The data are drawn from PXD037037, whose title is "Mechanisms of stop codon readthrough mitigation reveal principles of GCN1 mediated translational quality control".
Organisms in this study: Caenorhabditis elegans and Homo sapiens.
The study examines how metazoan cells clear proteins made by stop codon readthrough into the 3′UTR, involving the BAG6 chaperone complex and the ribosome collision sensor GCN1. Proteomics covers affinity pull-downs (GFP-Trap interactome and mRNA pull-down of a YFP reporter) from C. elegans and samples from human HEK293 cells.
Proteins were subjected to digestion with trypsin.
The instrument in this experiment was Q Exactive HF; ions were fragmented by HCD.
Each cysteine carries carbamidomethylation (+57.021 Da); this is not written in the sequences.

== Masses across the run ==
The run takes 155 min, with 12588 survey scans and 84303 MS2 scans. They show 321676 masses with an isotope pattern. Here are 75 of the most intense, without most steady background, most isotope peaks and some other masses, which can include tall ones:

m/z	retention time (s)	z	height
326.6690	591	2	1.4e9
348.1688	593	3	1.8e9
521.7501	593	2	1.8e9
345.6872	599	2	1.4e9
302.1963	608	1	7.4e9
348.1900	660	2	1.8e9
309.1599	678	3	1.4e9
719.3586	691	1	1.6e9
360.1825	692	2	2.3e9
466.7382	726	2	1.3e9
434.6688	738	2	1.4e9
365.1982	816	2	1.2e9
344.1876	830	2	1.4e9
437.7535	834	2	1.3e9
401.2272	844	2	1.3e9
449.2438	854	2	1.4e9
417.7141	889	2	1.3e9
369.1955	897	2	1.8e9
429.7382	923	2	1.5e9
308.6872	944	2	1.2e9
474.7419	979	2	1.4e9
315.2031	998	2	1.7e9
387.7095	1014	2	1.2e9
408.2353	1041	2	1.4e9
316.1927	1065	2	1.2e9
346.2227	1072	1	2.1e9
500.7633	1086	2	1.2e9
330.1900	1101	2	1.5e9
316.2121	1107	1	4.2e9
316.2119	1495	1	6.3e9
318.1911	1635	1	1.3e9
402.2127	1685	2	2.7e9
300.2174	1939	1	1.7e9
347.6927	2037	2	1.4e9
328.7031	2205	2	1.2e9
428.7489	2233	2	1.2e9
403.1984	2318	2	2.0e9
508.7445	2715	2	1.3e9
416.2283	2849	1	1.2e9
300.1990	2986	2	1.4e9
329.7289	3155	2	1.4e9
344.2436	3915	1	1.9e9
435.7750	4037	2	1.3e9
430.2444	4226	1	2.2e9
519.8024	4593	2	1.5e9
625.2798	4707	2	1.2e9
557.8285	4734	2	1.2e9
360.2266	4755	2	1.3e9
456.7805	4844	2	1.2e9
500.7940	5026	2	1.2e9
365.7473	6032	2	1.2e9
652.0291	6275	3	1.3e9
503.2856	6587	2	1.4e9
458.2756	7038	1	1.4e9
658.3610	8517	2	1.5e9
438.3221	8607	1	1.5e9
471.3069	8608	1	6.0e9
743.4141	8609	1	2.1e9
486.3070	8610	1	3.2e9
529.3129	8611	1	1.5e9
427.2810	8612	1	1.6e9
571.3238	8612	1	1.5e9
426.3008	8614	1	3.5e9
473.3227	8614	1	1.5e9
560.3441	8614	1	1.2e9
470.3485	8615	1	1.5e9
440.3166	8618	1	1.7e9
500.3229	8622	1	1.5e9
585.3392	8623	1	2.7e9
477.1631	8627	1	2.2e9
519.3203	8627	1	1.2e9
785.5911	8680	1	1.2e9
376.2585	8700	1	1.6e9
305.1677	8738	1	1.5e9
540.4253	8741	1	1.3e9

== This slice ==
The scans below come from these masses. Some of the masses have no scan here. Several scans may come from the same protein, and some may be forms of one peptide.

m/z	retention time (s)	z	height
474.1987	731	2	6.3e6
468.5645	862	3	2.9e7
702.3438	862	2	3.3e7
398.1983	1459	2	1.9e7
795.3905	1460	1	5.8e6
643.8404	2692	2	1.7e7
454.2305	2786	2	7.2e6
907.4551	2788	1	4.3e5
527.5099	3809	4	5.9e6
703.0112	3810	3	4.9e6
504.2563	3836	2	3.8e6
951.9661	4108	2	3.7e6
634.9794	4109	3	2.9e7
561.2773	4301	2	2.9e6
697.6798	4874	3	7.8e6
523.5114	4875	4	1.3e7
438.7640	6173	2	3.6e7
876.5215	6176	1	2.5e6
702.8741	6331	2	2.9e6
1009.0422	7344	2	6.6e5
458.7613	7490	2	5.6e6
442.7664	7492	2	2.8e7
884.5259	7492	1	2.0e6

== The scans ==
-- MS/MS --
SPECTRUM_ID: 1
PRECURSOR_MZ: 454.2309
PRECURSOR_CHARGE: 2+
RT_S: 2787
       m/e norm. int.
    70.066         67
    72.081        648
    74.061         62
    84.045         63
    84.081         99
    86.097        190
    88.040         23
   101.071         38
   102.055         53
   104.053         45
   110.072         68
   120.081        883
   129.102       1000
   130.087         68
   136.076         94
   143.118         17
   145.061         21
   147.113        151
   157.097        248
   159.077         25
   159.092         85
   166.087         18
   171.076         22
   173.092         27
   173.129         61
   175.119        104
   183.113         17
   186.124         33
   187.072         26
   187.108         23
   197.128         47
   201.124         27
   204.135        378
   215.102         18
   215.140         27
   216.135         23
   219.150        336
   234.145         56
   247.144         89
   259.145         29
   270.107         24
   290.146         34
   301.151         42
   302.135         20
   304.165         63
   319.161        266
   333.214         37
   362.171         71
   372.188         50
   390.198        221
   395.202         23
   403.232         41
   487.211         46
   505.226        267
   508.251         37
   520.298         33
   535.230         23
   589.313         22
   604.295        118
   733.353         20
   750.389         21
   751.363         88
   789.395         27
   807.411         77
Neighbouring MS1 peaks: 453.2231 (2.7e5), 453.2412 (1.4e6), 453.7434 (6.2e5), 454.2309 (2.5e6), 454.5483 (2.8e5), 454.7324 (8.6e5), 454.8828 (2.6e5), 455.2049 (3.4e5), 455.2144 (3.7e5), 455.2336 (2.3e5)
Proposed sequence: GVFVDAN[+0.9840]GK 99%
Protein: Cuticle protein (CELE_E04F6.8, Q19063)
Interpreted peaks:
- 72.081: V immonium
- 84.081: K-NH3 immonium
- 88.040: D immonium
- 120.081: F immonium
- 129.102: a2
- 130.087: y1-NH3
- 147.113: y1
- 157.097: b2
- 159.077: int DA-CO
- 186.124: y2-H2O
- 187.072: int DA
- 187.108: y2-NH3
- 204.135: y2
- 215.102: int VD
- 219.150: int VF-CO
- 247.144: int VF
- 301.151: y3-H2O
- 302.135: y3-NH3
- 304.165: b3
- 319.161: y3
- 362.171: int FVD
- 372.188: y4-H2O
- 390.198: y4
- 403.232: b4
- 487.211: y5-H2O
- 505.226: y5
- 604.295: y6
- 733.353: y7-H2O
- 751.363: y7

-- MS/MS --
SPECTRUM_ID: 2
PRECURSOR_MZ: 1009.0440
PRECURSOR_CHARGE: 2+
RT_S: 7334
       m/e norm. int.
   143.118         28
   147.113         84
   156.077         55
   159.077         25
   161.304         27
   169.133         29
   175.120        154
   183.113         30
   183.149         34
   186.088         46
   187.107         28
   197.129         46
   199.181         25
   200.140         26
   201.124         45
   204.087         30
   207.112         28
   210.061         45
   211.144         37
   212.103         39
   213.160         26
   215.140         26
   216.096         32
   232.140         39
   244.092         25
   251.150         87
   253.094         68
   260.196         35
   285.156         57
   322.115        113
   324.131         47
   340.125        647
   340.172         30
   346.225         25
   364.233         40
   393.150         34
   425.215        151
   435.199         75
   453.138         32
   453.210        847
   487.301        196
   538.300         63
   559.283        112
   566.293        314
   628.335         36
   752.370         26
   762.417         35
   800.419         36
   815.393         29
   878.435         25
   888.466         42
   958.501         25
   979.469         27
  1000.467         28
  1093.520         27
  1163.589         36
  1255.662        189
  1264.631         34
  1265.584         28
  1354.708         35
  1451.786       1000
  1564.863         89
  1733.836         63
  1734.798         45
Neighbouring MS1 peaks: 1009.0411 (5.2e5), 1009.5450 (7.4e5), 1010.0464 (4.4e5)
Proposed sequence: SDHLIPVPLSSAPTDQAIR 99%
Protein: Calcium-transporting ATPase (mca-3, Q95XP6)
Interpreted peaks:
- 159.077: int SA
- 169.133: int PV-CO
- 175.120: y1
- 183.113: int LS-H2O
- 183.149: int IP-CO
- 197.129: int PV
- 201.124: int LS
- 211.144: int IP
- 216.096: int DQ-CO
- 244.092: int DQ
- 251.150: int HL
- 253.094: int DH
- 322.115: b3-H2O
- 340.125: b3
- 364.233: int HLI
- 425.215: a4
- 435.199: b4-H2O
- 453.210: b4
- 487.301: y4
- 538.300: a5
- 566.293: b5
- 628.335: y12++
- 762.417: b7
- 800.419: y7
- 958.501: y9
- 1255.662: y12
- 1354.708: y13
- 1451.786: y14
- 1564.863: y15

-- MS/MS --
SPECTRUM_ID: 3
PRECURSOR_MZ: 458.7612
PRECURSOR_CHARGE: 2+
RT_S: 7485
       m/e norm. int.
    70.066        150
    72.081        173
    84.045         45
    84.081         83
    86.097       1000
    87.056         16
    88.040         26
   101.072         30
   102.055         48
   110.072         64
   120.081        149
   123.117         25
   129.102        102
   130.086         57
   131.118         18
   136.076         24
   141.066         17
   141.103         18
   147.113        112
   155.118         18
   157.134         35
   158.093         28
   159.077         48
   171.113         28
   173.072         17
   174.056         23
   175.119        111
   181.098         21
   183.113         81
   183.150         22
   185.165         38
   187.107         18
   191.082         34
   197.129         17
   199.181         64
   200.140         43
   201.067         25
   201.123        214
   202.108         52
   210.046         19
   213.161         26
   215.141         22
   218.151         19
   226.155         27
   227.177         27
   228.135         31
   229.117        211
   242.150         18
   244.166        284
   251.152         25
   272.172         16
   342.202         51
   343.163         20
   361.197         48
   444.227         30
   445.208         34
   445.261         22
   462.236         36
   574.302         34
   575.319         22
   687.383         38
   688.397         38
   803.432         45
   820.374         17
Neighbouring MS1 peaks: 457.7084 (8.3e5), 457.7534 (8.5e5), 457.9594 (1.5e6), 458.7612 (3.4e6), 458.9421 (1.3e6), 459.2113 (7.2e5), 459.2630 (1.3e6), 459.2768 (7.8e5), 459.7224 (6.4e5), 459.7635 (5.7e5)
Proposed sequence: LDLIW[+31.9898]PK 90%
Protein: Calcium-transporting ATPase (mca-3, Q95XP6)
Interpreted peaks:
- 70.066: P immonium
- 84.081: K-NH3 immonium
- 86.097: L/I immonium
- 88.040: D immonium
- 129.102: y1-H2O
- 130.086: y1-NH3
- 147.113: y1
- 199.181: int LI-CO
- 201.123: a2
- 226.155: y2-H2O
- 227.177: int LI
- 229.117: b2
- 244.166: y2
- 342.202: b3
- 444.227: y3-H2O
- 445.208: y3-NH3
- 462.236: y3
- 575.319: y4
- 688.397: y5
- 803.432: y6

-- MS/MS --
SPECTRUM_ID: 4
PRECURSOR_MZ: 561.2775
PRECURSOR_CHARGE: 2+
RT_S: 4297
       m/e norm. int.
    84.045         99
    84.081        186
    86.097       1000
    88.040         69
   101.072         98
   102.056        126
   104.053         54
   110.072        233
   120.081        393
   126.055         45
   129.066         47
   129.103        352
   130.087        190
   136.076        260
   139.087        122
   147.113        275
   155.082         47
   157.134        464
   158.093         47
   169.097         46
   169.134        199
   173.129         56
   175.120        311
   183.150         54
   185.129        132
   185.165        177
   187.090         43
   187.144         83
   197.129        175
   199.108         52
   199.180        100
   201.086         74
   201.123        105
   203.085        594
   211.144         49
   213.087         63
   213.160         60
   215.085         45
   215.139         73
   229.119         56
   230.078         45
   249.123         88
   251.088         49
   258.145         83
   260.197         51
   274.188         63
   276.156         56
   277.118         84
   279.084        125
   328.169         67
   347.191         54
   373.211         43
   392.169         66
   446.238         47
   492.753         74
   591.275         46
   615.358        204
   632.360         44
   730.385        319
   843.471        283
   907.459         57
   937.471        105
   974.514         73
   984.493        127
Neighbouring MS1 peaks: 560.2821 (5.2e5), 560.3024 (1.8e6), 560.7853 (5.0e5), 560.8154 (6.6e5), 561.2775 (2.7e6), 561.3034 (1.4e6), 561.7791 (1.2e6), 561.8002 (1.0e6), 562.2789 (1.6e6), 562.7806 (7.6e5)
Proposed sequence: M[+15.9949]MLDNNLVR 90%; alternatively MM[+15.9949]LDNNLVR 5%
Protein: Calcium-transporting ATPase (mca-3, Q95XP6)
Interpreted peaks for the first candidate:
- 86.097: L/I immonium
- 88.040: D immonium
- 104.053: M immonium
- 158.093: y1-NH3
- 175.120: y1
- 215.085: b2-CH4SO
- 251.088: a2
- 274.188: y2
- 279.084: b2
- 328.169: b3-CH4SO
- 392.169: b3
- 615.358: y5
- 730.385: y6
- 843.471: y7
- 974.514: y8

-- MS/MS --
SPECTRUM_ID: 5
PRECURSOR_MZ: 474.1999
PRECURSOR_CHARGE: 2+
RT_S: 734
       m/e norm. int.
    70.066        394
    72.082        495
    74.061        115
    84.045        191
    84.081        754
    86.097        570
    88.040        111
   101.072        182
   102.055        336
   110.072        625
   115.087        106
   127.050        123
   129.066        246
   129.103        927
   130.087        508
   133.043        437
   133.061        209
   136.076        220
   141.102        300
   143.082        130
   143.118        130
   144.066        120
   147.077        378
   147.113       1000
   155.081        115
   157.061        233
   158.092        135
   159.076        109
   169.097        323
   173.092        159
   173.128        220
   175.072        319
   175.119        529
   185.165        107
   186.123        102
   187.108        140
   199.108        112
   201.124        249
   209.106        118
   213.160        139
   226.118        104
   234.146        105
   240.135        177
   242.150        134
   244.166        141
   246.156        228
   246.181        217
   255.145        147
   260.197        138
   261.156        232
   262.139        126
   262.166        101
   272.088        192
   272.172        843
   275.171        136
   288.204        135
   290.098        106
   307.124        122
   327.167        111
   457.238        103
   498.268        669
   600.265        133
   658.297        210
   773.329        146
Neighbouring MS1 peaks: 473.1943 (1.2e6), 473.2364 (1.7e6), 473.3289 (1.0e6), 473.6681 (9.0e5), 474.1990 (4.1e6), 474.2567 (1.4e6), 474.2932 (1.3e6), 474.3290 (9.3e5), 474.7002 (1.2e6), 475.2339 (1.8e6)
Proposed sequence: SSDCPEPR 99%
Protein: ATP-dependent RNA helicase glh-1 (glh-1, P34689)
Interpreted peaks:
- 70.066: P immonium
- 84.045: E-H2O immonium
- 88.040: D immonium
- 102.055: E immonium
- 133.043: C(cam) immonium
- 147.077: a2
- 157.061: b2-H2O
- 158.092: y1-NH3
- 175.072: b2
- 175.119: y1
- 255.145: y2-NH3
- 272.088: b3-H2O
- 272.172: y2
- 290.098: b3
- 498.268: y4
- 658.297: y5
- 773.329: y6

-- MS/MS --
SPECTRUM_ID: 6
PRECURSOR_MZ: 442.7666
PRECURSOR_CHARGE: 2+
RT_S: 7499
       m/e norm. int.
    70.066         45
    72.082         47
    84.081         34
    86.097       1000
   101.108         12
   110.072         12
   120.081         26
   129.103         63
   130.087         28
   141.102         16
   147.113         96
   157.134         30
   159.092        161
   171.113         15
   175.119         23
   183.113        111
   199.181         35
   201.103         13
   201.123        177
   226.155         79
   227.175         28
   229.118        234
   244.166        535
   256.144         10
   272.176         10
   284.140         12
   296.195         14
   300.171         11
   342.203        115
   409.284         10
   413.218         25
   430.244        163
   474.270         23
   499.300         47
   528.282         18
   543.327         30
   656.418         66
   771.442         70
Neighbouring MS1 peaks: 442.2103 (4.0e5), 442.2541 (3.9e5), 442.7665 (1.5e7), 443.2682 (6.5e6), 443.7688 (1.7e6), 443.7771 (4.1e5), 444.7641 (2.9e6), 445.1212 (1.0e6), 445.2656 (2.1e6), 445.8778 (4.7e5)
Against scan 3, the neutral mass is about 31.99 Da lighter. The peaks in common include scan 3's b2, b3, y1 and y2. Shifted by that mass: scan 3's y3 to 430.244, y4 to 543.327, y5 to 656.418, y6 to 771.442.
Proposed sequence: LDLIWPK 99%
Protein: Calcium-transporting ATPase (mca-3, Q95XP6)
Interpreted peaks:
- 70.066: P immonium
- 84.081: K-NH3 immonium
- 86.097: L/I immonium
- 101.108: K immonium
- 129.103: y1-H2O
- 130.087: y1-NH3
- 147.113: y1
- 159.092: W immonium
- 199.181: int LI-CO
- 201.123: a2
- 226.155: y2-H2O
- 227.175: int LI
- 229.118: b2
- 244.166: y2
- 256.144: int WP-CO
- 272.176: int IW-CO
- 284.140: int WP
- 300.171: int IW
- 342.203: b3
- 413.218: y3-NH3
- 430.244: y3
- 528.282: int DLIW
- 543.327: y4
- 656.418: y5
- 771.442: y6

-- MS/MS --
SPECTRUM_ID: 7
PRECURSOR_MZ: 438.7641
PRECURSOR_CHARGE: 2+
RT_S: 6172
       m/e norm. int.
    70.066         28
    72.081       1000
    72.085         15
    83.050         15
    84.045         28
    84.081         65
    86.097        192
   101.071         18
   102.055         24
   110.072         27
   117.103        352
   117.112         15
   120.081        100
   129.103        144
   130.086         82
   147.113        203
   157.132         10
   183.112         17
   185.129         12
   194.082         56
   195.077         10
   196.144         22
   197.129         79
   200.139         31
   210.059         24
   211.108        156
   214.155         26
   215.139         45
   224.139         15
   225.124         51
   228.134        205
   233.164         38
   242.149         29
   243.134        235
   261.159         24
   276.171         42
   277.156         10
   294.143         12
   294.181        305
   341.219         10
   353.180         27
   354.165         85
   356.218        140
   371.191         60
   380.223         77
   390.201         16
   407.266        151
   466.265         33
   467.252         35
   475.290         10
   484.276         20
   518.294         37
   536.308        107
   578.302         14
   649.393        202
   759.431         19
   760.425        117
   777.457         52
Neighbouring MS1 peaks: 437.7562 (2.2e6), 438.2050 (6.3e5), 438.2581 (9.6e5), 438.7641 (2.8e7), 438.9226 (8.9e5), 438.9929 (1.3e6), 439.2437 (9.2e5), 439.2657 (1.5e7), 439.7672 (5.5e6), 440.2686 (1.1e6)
Proposed sequence: VQIELFK 99%
Protein: Cuticle protein (CELE_E04F6.8, Q19063)
Interpreted peaks:
- 72.081: V immonium
- 84.045: E-H2O immonium
- 84.081: K-NH3 immonium
- 86.097: L/I immonium
- 101.071: Q immonium
- 102.055: E immonium
- 120.081: F immonium
- 129.103: y1-H2O
- 130.086: y1-NH3
- 147.113: y1
- 200.139: a2
- 211.108: b2-NH3
- 214.155: int QI-CO
- 215.139: int IE-CO
- 225.124: int IE-H2O
- 228.134: b2
- 233.164: int LF-CO
- 242.149: int QI
- 243.134: int IE
- 261.159: int LF
- 276.171: y2-H2O
- 277.156: y2-NH3
- 294.181: y2
- 341.219: b3
- 353.180: int QIE-H2O
- 356.218: int IEL
- 371.191: int QIE
- 380.223: y6-H2O++
- 390.201: int ELF
- 407.266: y3
- 484.276: int QIEL
- 518.294: y4-H2O
- 536.308: y4
- 649.393: y5
- 760.425: y6-NH3
- 777.457: y6

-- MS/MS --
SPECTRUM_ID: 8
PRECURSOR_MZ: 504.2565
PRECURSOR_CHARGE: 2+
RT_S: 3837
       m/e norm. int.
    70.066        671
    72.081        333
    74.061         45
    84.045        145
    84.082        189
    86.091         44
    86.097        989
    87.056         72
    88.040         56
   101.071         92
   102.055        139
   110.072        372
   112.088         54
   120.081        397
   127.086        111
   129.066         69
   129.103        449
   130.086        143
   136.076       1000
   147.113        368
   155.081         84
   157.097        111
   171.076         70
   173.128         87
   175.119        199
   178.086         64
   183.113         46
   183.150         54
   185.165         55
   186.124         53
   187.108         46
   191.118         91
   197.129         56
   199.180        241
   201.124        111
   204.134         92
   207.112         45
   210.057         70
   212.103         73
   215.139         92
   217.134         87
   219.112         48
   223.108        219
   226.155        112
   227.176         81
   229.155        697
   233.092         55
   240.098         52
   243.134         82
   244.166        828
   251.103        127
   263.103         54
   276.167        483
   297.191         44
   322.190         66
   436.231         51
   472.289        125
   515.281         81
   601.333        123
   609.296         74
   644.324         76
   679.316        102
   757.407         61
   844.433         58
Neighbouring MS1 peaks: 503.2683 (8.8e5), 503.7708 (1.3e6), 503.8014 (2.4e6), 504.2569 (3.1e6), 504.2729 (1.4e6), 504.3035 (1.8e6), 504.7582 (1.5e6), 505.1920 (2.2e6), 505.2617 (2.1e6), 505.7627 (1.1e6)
Proposed sequence: YSLEGVDPK 99%
Protein: ADP/ATP translocase (CELE_F25B4.7, P91270)
Interpreted peaks:
- 70.066: P immonium
- 72.081: V immonium
- 84.045: E-H2O immonium
- 84.082: K-NH3 immonium
- 86.097: L/I immonium
- 88.040: D immonium
- 102.055: E immonium
- 129.103: y1-H2O
- 130.086: y1-NH3
- 136.076: Y immonium
- 147.113: y1
- 157.097: int GV
- 173.128: int SL-CO
- 183.113: int SL-H2O
- 201.124: int SL
- 215.139: int LE-CO
- 223.108: a2
- 226.155: y2-H2O
- 233.092: b2-H2O
- 243.134: int LE
- 244.166: y2
- 251.103: b2
- 515.281: y5
- 644.324: y6
- 757.407: y7
- 844.433: y8

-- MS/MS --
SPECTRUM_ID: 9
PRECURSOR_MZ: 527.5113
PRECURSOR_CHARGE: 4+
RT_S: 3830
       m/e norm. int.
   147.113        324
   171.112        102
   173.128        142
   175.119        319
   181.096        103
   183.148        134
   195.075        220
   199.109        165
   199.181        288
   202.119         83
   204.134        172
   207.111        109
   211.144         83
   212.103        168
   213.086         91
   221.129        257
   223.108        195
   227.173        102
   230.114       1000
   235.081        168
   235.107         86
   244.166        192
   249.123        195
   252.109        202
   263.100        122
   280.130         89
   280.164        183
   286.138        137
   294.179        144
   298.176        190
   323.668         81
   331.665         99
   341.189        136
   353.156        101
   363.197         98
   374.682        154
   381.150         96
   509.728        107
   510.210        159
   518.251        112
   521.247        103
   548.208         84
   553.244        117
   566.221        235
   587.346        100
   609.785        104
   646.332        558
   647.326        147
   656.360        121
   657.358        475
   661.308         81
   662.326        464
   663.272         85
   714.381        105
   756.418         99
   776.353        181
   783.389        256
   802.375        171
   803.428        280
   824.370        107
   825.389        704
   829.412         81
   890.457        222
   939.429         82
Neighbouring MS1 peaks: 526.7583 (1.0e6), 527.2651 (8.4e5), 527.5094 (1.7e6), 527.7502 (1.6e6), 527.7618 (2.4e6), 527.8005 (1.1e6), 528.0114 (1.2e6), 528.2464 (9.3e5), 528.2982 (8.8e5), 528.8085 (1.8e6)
Proposed sequence: SPEHDPIILSGTHVM[+15.9949]EGSGK 90%
Protein: Calcium-transporting ATPase (mca-3, Q95XP6)
Interpreted peaks:
- 147.113: y1
- 204.134: y2
- 230.114: y5-H2O++
- 286.138: a3
- 509.728: y10++
- 521.247: y11-CH4SO++
- 548.208: b5-H2O
- 553.244: y11++
- 566.221: b5
- 609.785: y12++
- 663.272: b6
- 776.353: b7

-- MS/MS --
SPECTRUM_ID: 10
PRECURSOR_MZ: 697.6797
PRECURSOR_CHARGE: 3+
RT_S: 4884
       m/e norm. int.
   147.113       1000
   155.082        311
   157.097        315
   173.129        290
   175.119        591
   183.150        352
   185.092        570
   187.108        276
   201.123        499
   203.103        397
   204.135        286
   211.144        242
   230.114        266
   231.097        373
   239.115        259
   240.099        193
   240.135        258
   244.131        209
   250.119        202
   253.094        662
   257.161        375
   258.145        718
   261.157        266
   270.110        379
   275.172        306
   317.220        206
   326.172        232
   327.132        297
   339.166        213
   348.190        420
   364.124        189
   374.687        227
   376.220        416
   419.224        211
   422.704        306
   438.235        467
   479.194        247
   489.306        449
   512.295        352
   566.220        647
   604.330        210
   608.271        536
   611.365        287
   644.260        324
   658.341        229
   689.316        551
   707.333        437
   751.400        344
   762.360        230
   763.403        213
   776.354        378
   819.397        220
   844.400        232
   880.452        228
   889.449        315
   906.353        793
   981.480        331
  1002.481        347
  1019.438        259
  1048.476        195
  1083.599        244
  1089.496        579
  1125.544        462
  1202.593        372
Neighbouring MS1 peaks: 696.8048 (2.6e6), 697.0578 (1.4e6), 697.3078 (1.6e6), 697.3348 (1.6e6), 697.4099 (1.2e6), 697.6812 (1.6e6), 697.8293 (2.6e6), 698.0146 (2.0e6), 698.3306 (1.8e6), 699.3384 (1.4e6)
Compared with scan 9, the neutral mass is about 16.00 Da lighter. The peaks in common include scan 9's b5, b7, y1 and y2.
Proposed sequence: SPEHDPIILSGTHVMEGSGK 99%
Protein: Calcium-transporting ATPase (mca-3, Q95XP6)
Interpreted peaks:
- 147.113: y1
- 157.097: a2
- 185.092: b2
- 187.108: y2-NH3
- 204.135: y2
- 230.114: y5-H2O++
- 239.115: y5++
- 240.135: int LSG-H2O
- 258.145: int LSG
- 326.172: int DPI
- 348.190: y4
- 422.704: y8++
- 566.220: b5
- 608.271: y6
- 658.341: y13++
- 689.316: y7-H2O
- 707.333: y7
- 763.403: y15++
- 776.354: b7
- 844.400: y8
- 880.452: y17-H2O++
- 889.449: b8
- 1002.481: y10
- 1089.496: y11
- 1202.593: y12

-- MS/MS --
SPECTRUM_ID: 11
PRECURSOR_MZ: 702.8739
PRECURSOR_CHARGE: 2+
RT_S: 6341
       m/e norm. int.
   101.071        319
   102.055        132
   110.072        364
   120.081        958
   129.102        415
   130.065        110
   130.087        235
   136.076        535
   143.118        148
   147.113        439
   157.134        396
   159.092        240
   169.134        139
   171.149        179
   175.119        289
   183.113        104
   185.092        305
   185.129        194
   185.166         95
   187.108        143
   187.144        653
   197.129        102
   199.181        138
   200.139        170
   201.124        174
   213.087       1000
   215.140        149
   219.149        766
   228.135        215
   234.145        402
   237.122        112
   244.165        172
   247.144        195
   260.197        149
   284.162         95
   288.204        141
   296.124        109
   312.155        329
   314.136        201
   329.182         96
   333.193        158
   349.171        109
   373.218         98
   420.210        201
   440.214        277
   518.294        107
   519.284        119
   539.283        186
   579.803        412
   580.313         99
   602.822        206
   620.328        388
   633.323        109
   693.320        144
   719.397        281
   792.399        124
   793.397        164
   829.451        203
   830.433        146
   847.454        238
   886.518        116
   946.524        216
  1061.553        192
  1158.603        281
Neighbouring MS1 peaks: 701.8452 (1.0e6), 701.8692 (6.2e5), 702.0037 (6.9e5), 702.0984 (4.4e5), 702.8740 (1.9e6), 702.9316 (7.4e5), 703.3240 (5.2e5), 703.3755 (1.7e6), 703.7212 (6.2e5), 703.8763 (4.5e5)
Proposed sequence: VFPDVQVTVADSK 99%
Protein: Vesicle transport protein USE1 (Y110A7A.11, Q9N598)
Interpreted peaks:
- 101.071: Q immonium
- 120.081: F immonium
- 129.102: y1-H2O
- 130.087: y1-NH3
- 147.113: y1
- 219.149: a2
- 234.145: y2
- 247.144: b2
- 312.155: int PDV
- 329.182: int QVT
- 349.171: y3
- 420.210: y4
- 440.214: int PDVQ
- 519.284: y5
- 539.283: int PDVQV
- 579.803: y11++
- 620.328: y6
- 719.397: y7
- 829.451: y8-H2O
- 830.433: y8-NH3
- 847.454: y8
- 946.524: y9
- 1061.553: y10
- 1158.603: y11

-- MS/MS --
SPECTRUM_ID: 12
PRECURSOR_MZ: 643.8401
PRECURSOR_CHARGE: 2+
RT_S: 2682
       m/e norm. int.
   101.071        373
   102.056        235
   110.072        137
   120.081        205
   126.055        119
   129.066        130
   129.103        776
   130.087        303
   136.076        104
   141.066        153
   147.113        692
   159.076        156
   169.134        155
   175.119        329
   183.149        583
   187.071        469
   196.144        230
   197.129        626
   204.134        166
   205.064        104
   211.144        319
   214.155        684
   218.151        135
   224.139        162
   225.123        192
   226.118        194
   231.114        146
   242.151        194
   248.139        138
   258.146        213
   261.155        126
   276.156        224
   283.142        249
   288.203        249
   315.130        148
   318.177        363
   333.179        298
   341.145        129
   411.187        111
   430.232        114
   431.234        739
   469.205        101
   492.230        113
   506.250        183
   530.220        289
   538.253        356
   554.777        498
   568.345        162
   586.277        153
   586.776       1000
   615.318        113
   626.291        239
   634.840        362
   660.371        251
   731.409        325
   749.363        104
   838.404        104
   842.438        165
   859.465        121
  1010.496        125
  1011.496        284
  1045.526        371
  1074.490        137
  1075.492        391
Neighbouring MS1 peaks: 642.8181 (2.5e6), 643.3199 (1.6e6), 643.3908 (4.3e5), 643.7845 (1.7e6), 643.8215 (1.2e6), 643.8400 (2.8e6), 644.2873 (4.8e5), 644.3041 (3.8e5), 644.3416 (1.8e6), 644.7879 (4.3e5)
Proposed sequence: QLGEQATQLGNK 99%
Protein: Calcium-transporting ATPase (mca-3, Q95XP6)
Interpreted peaks:
- 101.071: a1
- 102.056: E immonium
- 129.103: y1-H2O
- 130.087: y1-NH3
- 147.113: y1
- 214.155: a2
- 224.139: b2-H2O
- 225.123: b2-NH3
- 242.151: b2
- 261.155: y2
- 315.130: int GEQ
- 318.177: y3
- 411.187: b4-NH3
- 430.232: y8++
- 634.840: precursor-H2O++
- 660.371: y6
- 731.409: y7
- 838.404: b8-H2O
- 842.438: y8-NH3
- 859.465: y8
- 1045.526: y10

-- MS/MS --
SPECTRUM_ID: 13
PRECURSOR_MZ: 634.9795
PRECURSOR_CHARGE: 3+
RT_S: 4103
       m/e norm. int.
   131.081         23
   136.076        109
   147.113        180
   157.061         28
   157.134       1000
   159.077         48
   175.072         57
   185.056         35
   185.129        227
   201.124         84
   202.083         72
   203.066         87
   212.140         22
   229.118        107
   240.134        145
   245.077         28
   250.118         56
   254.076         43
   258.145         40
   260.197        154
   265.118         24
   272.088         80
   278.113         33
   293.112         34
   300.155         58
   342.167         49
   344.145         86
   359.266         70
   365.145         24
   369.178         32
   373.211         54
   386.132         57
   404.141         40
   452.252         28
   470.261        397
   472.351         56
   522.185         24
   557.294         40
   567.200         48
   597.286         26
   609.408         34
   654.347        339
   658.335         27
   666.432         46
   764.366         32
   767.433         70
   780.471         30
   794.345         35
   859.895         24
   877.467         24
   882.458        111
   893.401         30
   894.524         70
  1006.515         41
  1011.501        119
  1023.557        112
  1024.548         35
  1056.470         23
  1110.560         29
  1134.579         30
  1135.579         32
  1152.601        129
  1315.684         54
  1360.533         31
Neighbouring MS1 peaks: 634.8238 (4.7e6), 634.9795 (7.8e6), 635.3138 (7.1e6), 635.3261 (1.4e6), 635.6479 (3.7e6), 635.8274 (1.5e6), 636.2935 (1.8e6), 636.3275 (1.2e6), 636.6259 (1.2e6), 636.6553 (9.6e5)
Proposed sequence: AIDSSNYEENNGHLVIK 99%
Protein: Cuticle protein (CELE_E04F6.8, Q19063)
Interpreted peaks:
- 136.076: Y immonium
- 147.113: y1
- 157.061: int SS-H2O
- 157.134: a2
- 175.072: int SS
- 185.056: int DS-H2O
- 185.129: b2
- 201.124: int ID-CO
- 202.083: int SN
- 203.066: int DS
- 229.118: int ID
- 250.118: int NY-CO
- 260.197: y2
- 265.118: int YE-CO
- 278.113: int NY
- 293.112: int YE
- 300.155: b3
- 359.266: y3
- 365.145: int SNY
- 369.178: b4-H2O
- 404.141: int DSSN
- 472.351: y4
- 609.408: y5
- 658.335: y11++
- 666.432: y6
- 780.471: y7
- 859.895: y15++
- 894.524: y8
- 1023.557: y9
- 1134.579: y10-H2O
- 1135.579: y10-NH3
- 1152.601: y10
Apparently also in the isolation window: GTVEDLPSPPEK (2+), giving b2 159.077, b3 258.145, y3 373.211, y4 470.261, y5 557.294, y6 654.347, y7 767.433, y8 882.458, y9 1011.501

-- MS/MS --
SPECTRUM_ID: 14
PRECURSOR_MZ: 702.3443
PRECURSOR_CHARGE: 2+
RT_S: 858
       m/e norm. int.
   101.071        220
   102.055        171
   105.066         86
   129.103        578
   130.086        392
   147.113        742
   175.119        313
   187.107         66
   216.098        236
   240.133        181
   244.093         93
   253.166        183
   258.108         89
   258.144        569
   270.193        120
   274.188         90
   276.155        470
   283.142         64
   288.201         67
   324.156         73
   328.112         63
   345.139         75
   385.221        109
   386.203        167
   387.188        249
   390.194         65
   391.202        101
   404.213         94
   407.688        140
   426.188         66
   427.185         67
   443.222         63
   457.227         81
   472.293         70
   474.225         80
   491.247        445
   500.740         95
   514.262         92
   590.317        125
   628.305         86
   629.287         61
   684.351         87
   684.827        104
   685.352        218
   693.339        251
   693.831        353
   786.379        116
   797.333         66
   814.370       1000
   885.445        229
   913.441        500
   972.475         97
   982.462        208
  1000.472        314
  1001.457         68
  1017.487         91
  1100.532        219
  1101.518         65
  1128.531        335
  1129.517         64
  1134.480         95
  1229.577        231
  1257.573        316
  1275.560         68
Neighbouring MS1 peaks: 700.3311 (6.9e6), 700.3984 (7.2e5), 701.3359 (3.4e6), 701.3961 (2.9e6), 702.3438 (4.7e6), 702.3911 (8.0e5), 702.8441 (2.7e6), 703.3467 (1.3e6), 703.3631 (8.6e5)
Proposed sequence: IRDENGEVSQEK 99%
Protein: Calcium-transporting ATPase (mca-3, Q95XP6)
Interpreted peaks:
- 101.071: Q immonium
- 102.055: E immonium
- 129.103: y1-H2O
- 130.086: y1-NH3
- 147.113: y1
- 187.107: int VS
- 216.098: int SQ
- 244.093: int EN
- 253.166: b2-NH3
- 258.108: int QE
- 258.144: y2-H2O
- 270.193: b2
- 276.155: y2
- 345.139: int SQE
- 385.221: b3
- 386.203: y3-H2O
- 387.188: y3-NH3
- 404.213: y3
- 407.688: b7++
- 457.227: b8++
- 474.225: y4-NH3
- 491.247: y4
- 500.740: b9++
- 514.262: b4
- 590.317: y5
- 628.305: b5
- 629.287: b11++
- 693.339: precursor-H2O++
- 693.831: precursor-NH3++
- 786.379: a7
- 814.370: b7
- 885.445: a8
- 913.441: b8
- 972.475: a9
- 982.462: b9-H2O
- 1000.472: b9
- 1001.457: y9-H2O
- 1100.532: a10
- 1128.531: b10
- 1229.577: a11
- 1257.573: b11

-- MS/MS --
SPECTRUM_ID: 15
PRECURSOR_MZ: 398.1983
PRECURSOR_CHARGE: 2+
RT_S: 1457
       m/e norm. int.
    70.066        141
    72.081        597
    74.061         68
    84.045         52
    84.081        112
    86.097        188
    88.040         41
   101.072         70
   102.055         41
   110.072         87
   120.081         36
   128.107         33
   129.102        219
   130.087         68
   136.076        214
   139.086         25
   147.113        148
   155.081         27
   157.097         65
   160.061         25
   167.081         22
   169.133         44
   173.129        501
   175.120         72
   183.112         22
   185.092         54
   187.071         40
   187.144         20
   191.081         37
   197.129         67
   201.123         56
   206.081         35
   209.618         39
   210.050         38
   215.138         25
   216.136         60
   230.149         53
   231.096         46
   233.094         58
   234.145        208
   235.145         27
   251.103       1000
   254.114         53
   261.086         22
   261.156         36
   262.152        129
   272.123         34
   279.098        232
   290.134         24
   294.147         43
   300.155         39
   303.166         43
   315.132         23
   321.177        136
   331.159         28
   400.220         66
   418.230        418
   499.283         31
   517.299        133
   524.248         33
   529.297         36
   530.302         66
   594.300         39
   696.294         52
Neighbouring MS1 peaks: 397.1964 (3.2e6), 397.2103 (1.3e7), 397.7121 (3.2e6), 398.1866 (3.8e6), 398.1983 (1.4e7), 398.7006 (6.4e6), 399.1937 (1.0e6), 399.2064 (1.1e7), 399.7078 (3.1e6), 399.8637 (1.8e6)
Proposed sequence: DYVPSSK 90%
Protein: Calcium-transporting ATPase (mca-3, Q95XP6)
Interpreted peaks:
- 70.066: P immonium
- 72.081: V immonium
- 84.081: K-NH3 immonium
- 88.040: a1
- 129.102: y1-H2O
- 130.087: y1-NH3
- 136.076: Y immonium
- 147.113: y1
- 157.097: int PS-CO
- 167.081: int PS-H2O
- 169.133: int VP-CO
- 185.092: int PS
- 197.129: int VP
- 209.618: y4++
- 216.136: y2-H2O
- 234.145: y2
- 251.103: a2
- 254.114: int PSS-H2O
- 261.086: b2-H2O
- 272.123: int PSS
- 279.098: b2
- 303.166: y3-H2O
- 321.177: y3
- 400.220: y4-H2O
- 418.230: y4
- 499.283: y5-H2O
- 517.299: y5

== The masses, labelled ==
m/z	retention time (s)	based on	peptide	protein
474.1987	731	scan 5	SSDCPEPR	glh-1
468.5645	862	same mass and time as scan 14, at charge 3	IRDENGEVSQEK	mca-3
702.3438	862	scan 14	IRDENGEVSQEK	mca-3
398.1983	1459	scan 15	DYVPSSK	mca-3
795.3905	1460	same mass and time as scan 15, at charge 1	DYVPSSK	mca-3
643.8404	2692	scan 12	QLGEQATQLGNK	mca-3
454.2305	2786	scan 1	GVFVDAN[+0.9840]GK	Cuticle protein (Q19063)
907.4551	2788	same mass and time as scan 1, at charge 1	GVFVDAN[+0.9840]GK	Cuticle protein (Q19063)
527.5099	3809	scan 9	SPEHDPIILSGTHVM[+15.9949]EGSGK	mca-3
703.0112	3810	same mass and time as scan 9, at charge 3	SPEHDPIILSGTHVM[+15.9949]EGSGK	mca-3
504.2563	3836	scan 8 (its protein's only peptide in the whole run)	YSLEGVDPK	ADP/ATP translocase (P91270) (rests on one peptide)
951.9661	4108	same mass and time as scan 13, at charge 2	AIDSSNYEENNGHLVIK	Cuticle protein (Q19063)
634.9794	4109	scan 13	AIDSSNYEENNGHLVIK	Cuticle protein (Q19063)
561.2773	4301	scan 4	M[+15.9949]MLDNNLVR (site uncertain)	mca-3
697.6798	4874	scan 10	SPEHDPIILSGTHVMEGSGK	mca-3
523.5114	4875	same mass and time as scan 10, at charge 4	SPEHDPIILSGTHVMEGSGK	mca-3
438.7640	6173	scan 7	VQIELFK	Cuticle protein (Q19063)
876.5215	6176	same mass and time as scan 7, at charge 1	VQIELFK	Cuticle protein (Q19063)
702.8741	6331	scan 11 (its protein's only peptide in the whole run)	VFPDVQVTVADSK	Y110A7A.11 (rests on one peptide)
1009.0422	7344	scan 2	SDHLIPVPLSSAPTDQAIR	mca-3
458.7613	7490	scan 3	LDLIW[+31.9898]PK	mca-3
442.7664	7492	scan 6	LDLIWPK	mca-3
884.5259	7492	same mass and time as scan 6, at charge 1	LDLIWPK	mca-3

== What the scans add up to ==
- Scans 1, 7 and 13: 3 peptides of Cuticle protein (CELE_E04F6.8, Q19063). These scans cover residues 34-40 and 64-89 of its 128 residues.
- Scans 2, 3, 4, 6, 9, 10, 12, 14 and 15: 7 peptides of Calcium-transporting ATPase (mca-3, Q95XP6). These scans cover residues 223-242, 407-415, 490-501, 611-617, 711-729 and 1087-1105 of its 1160 residues.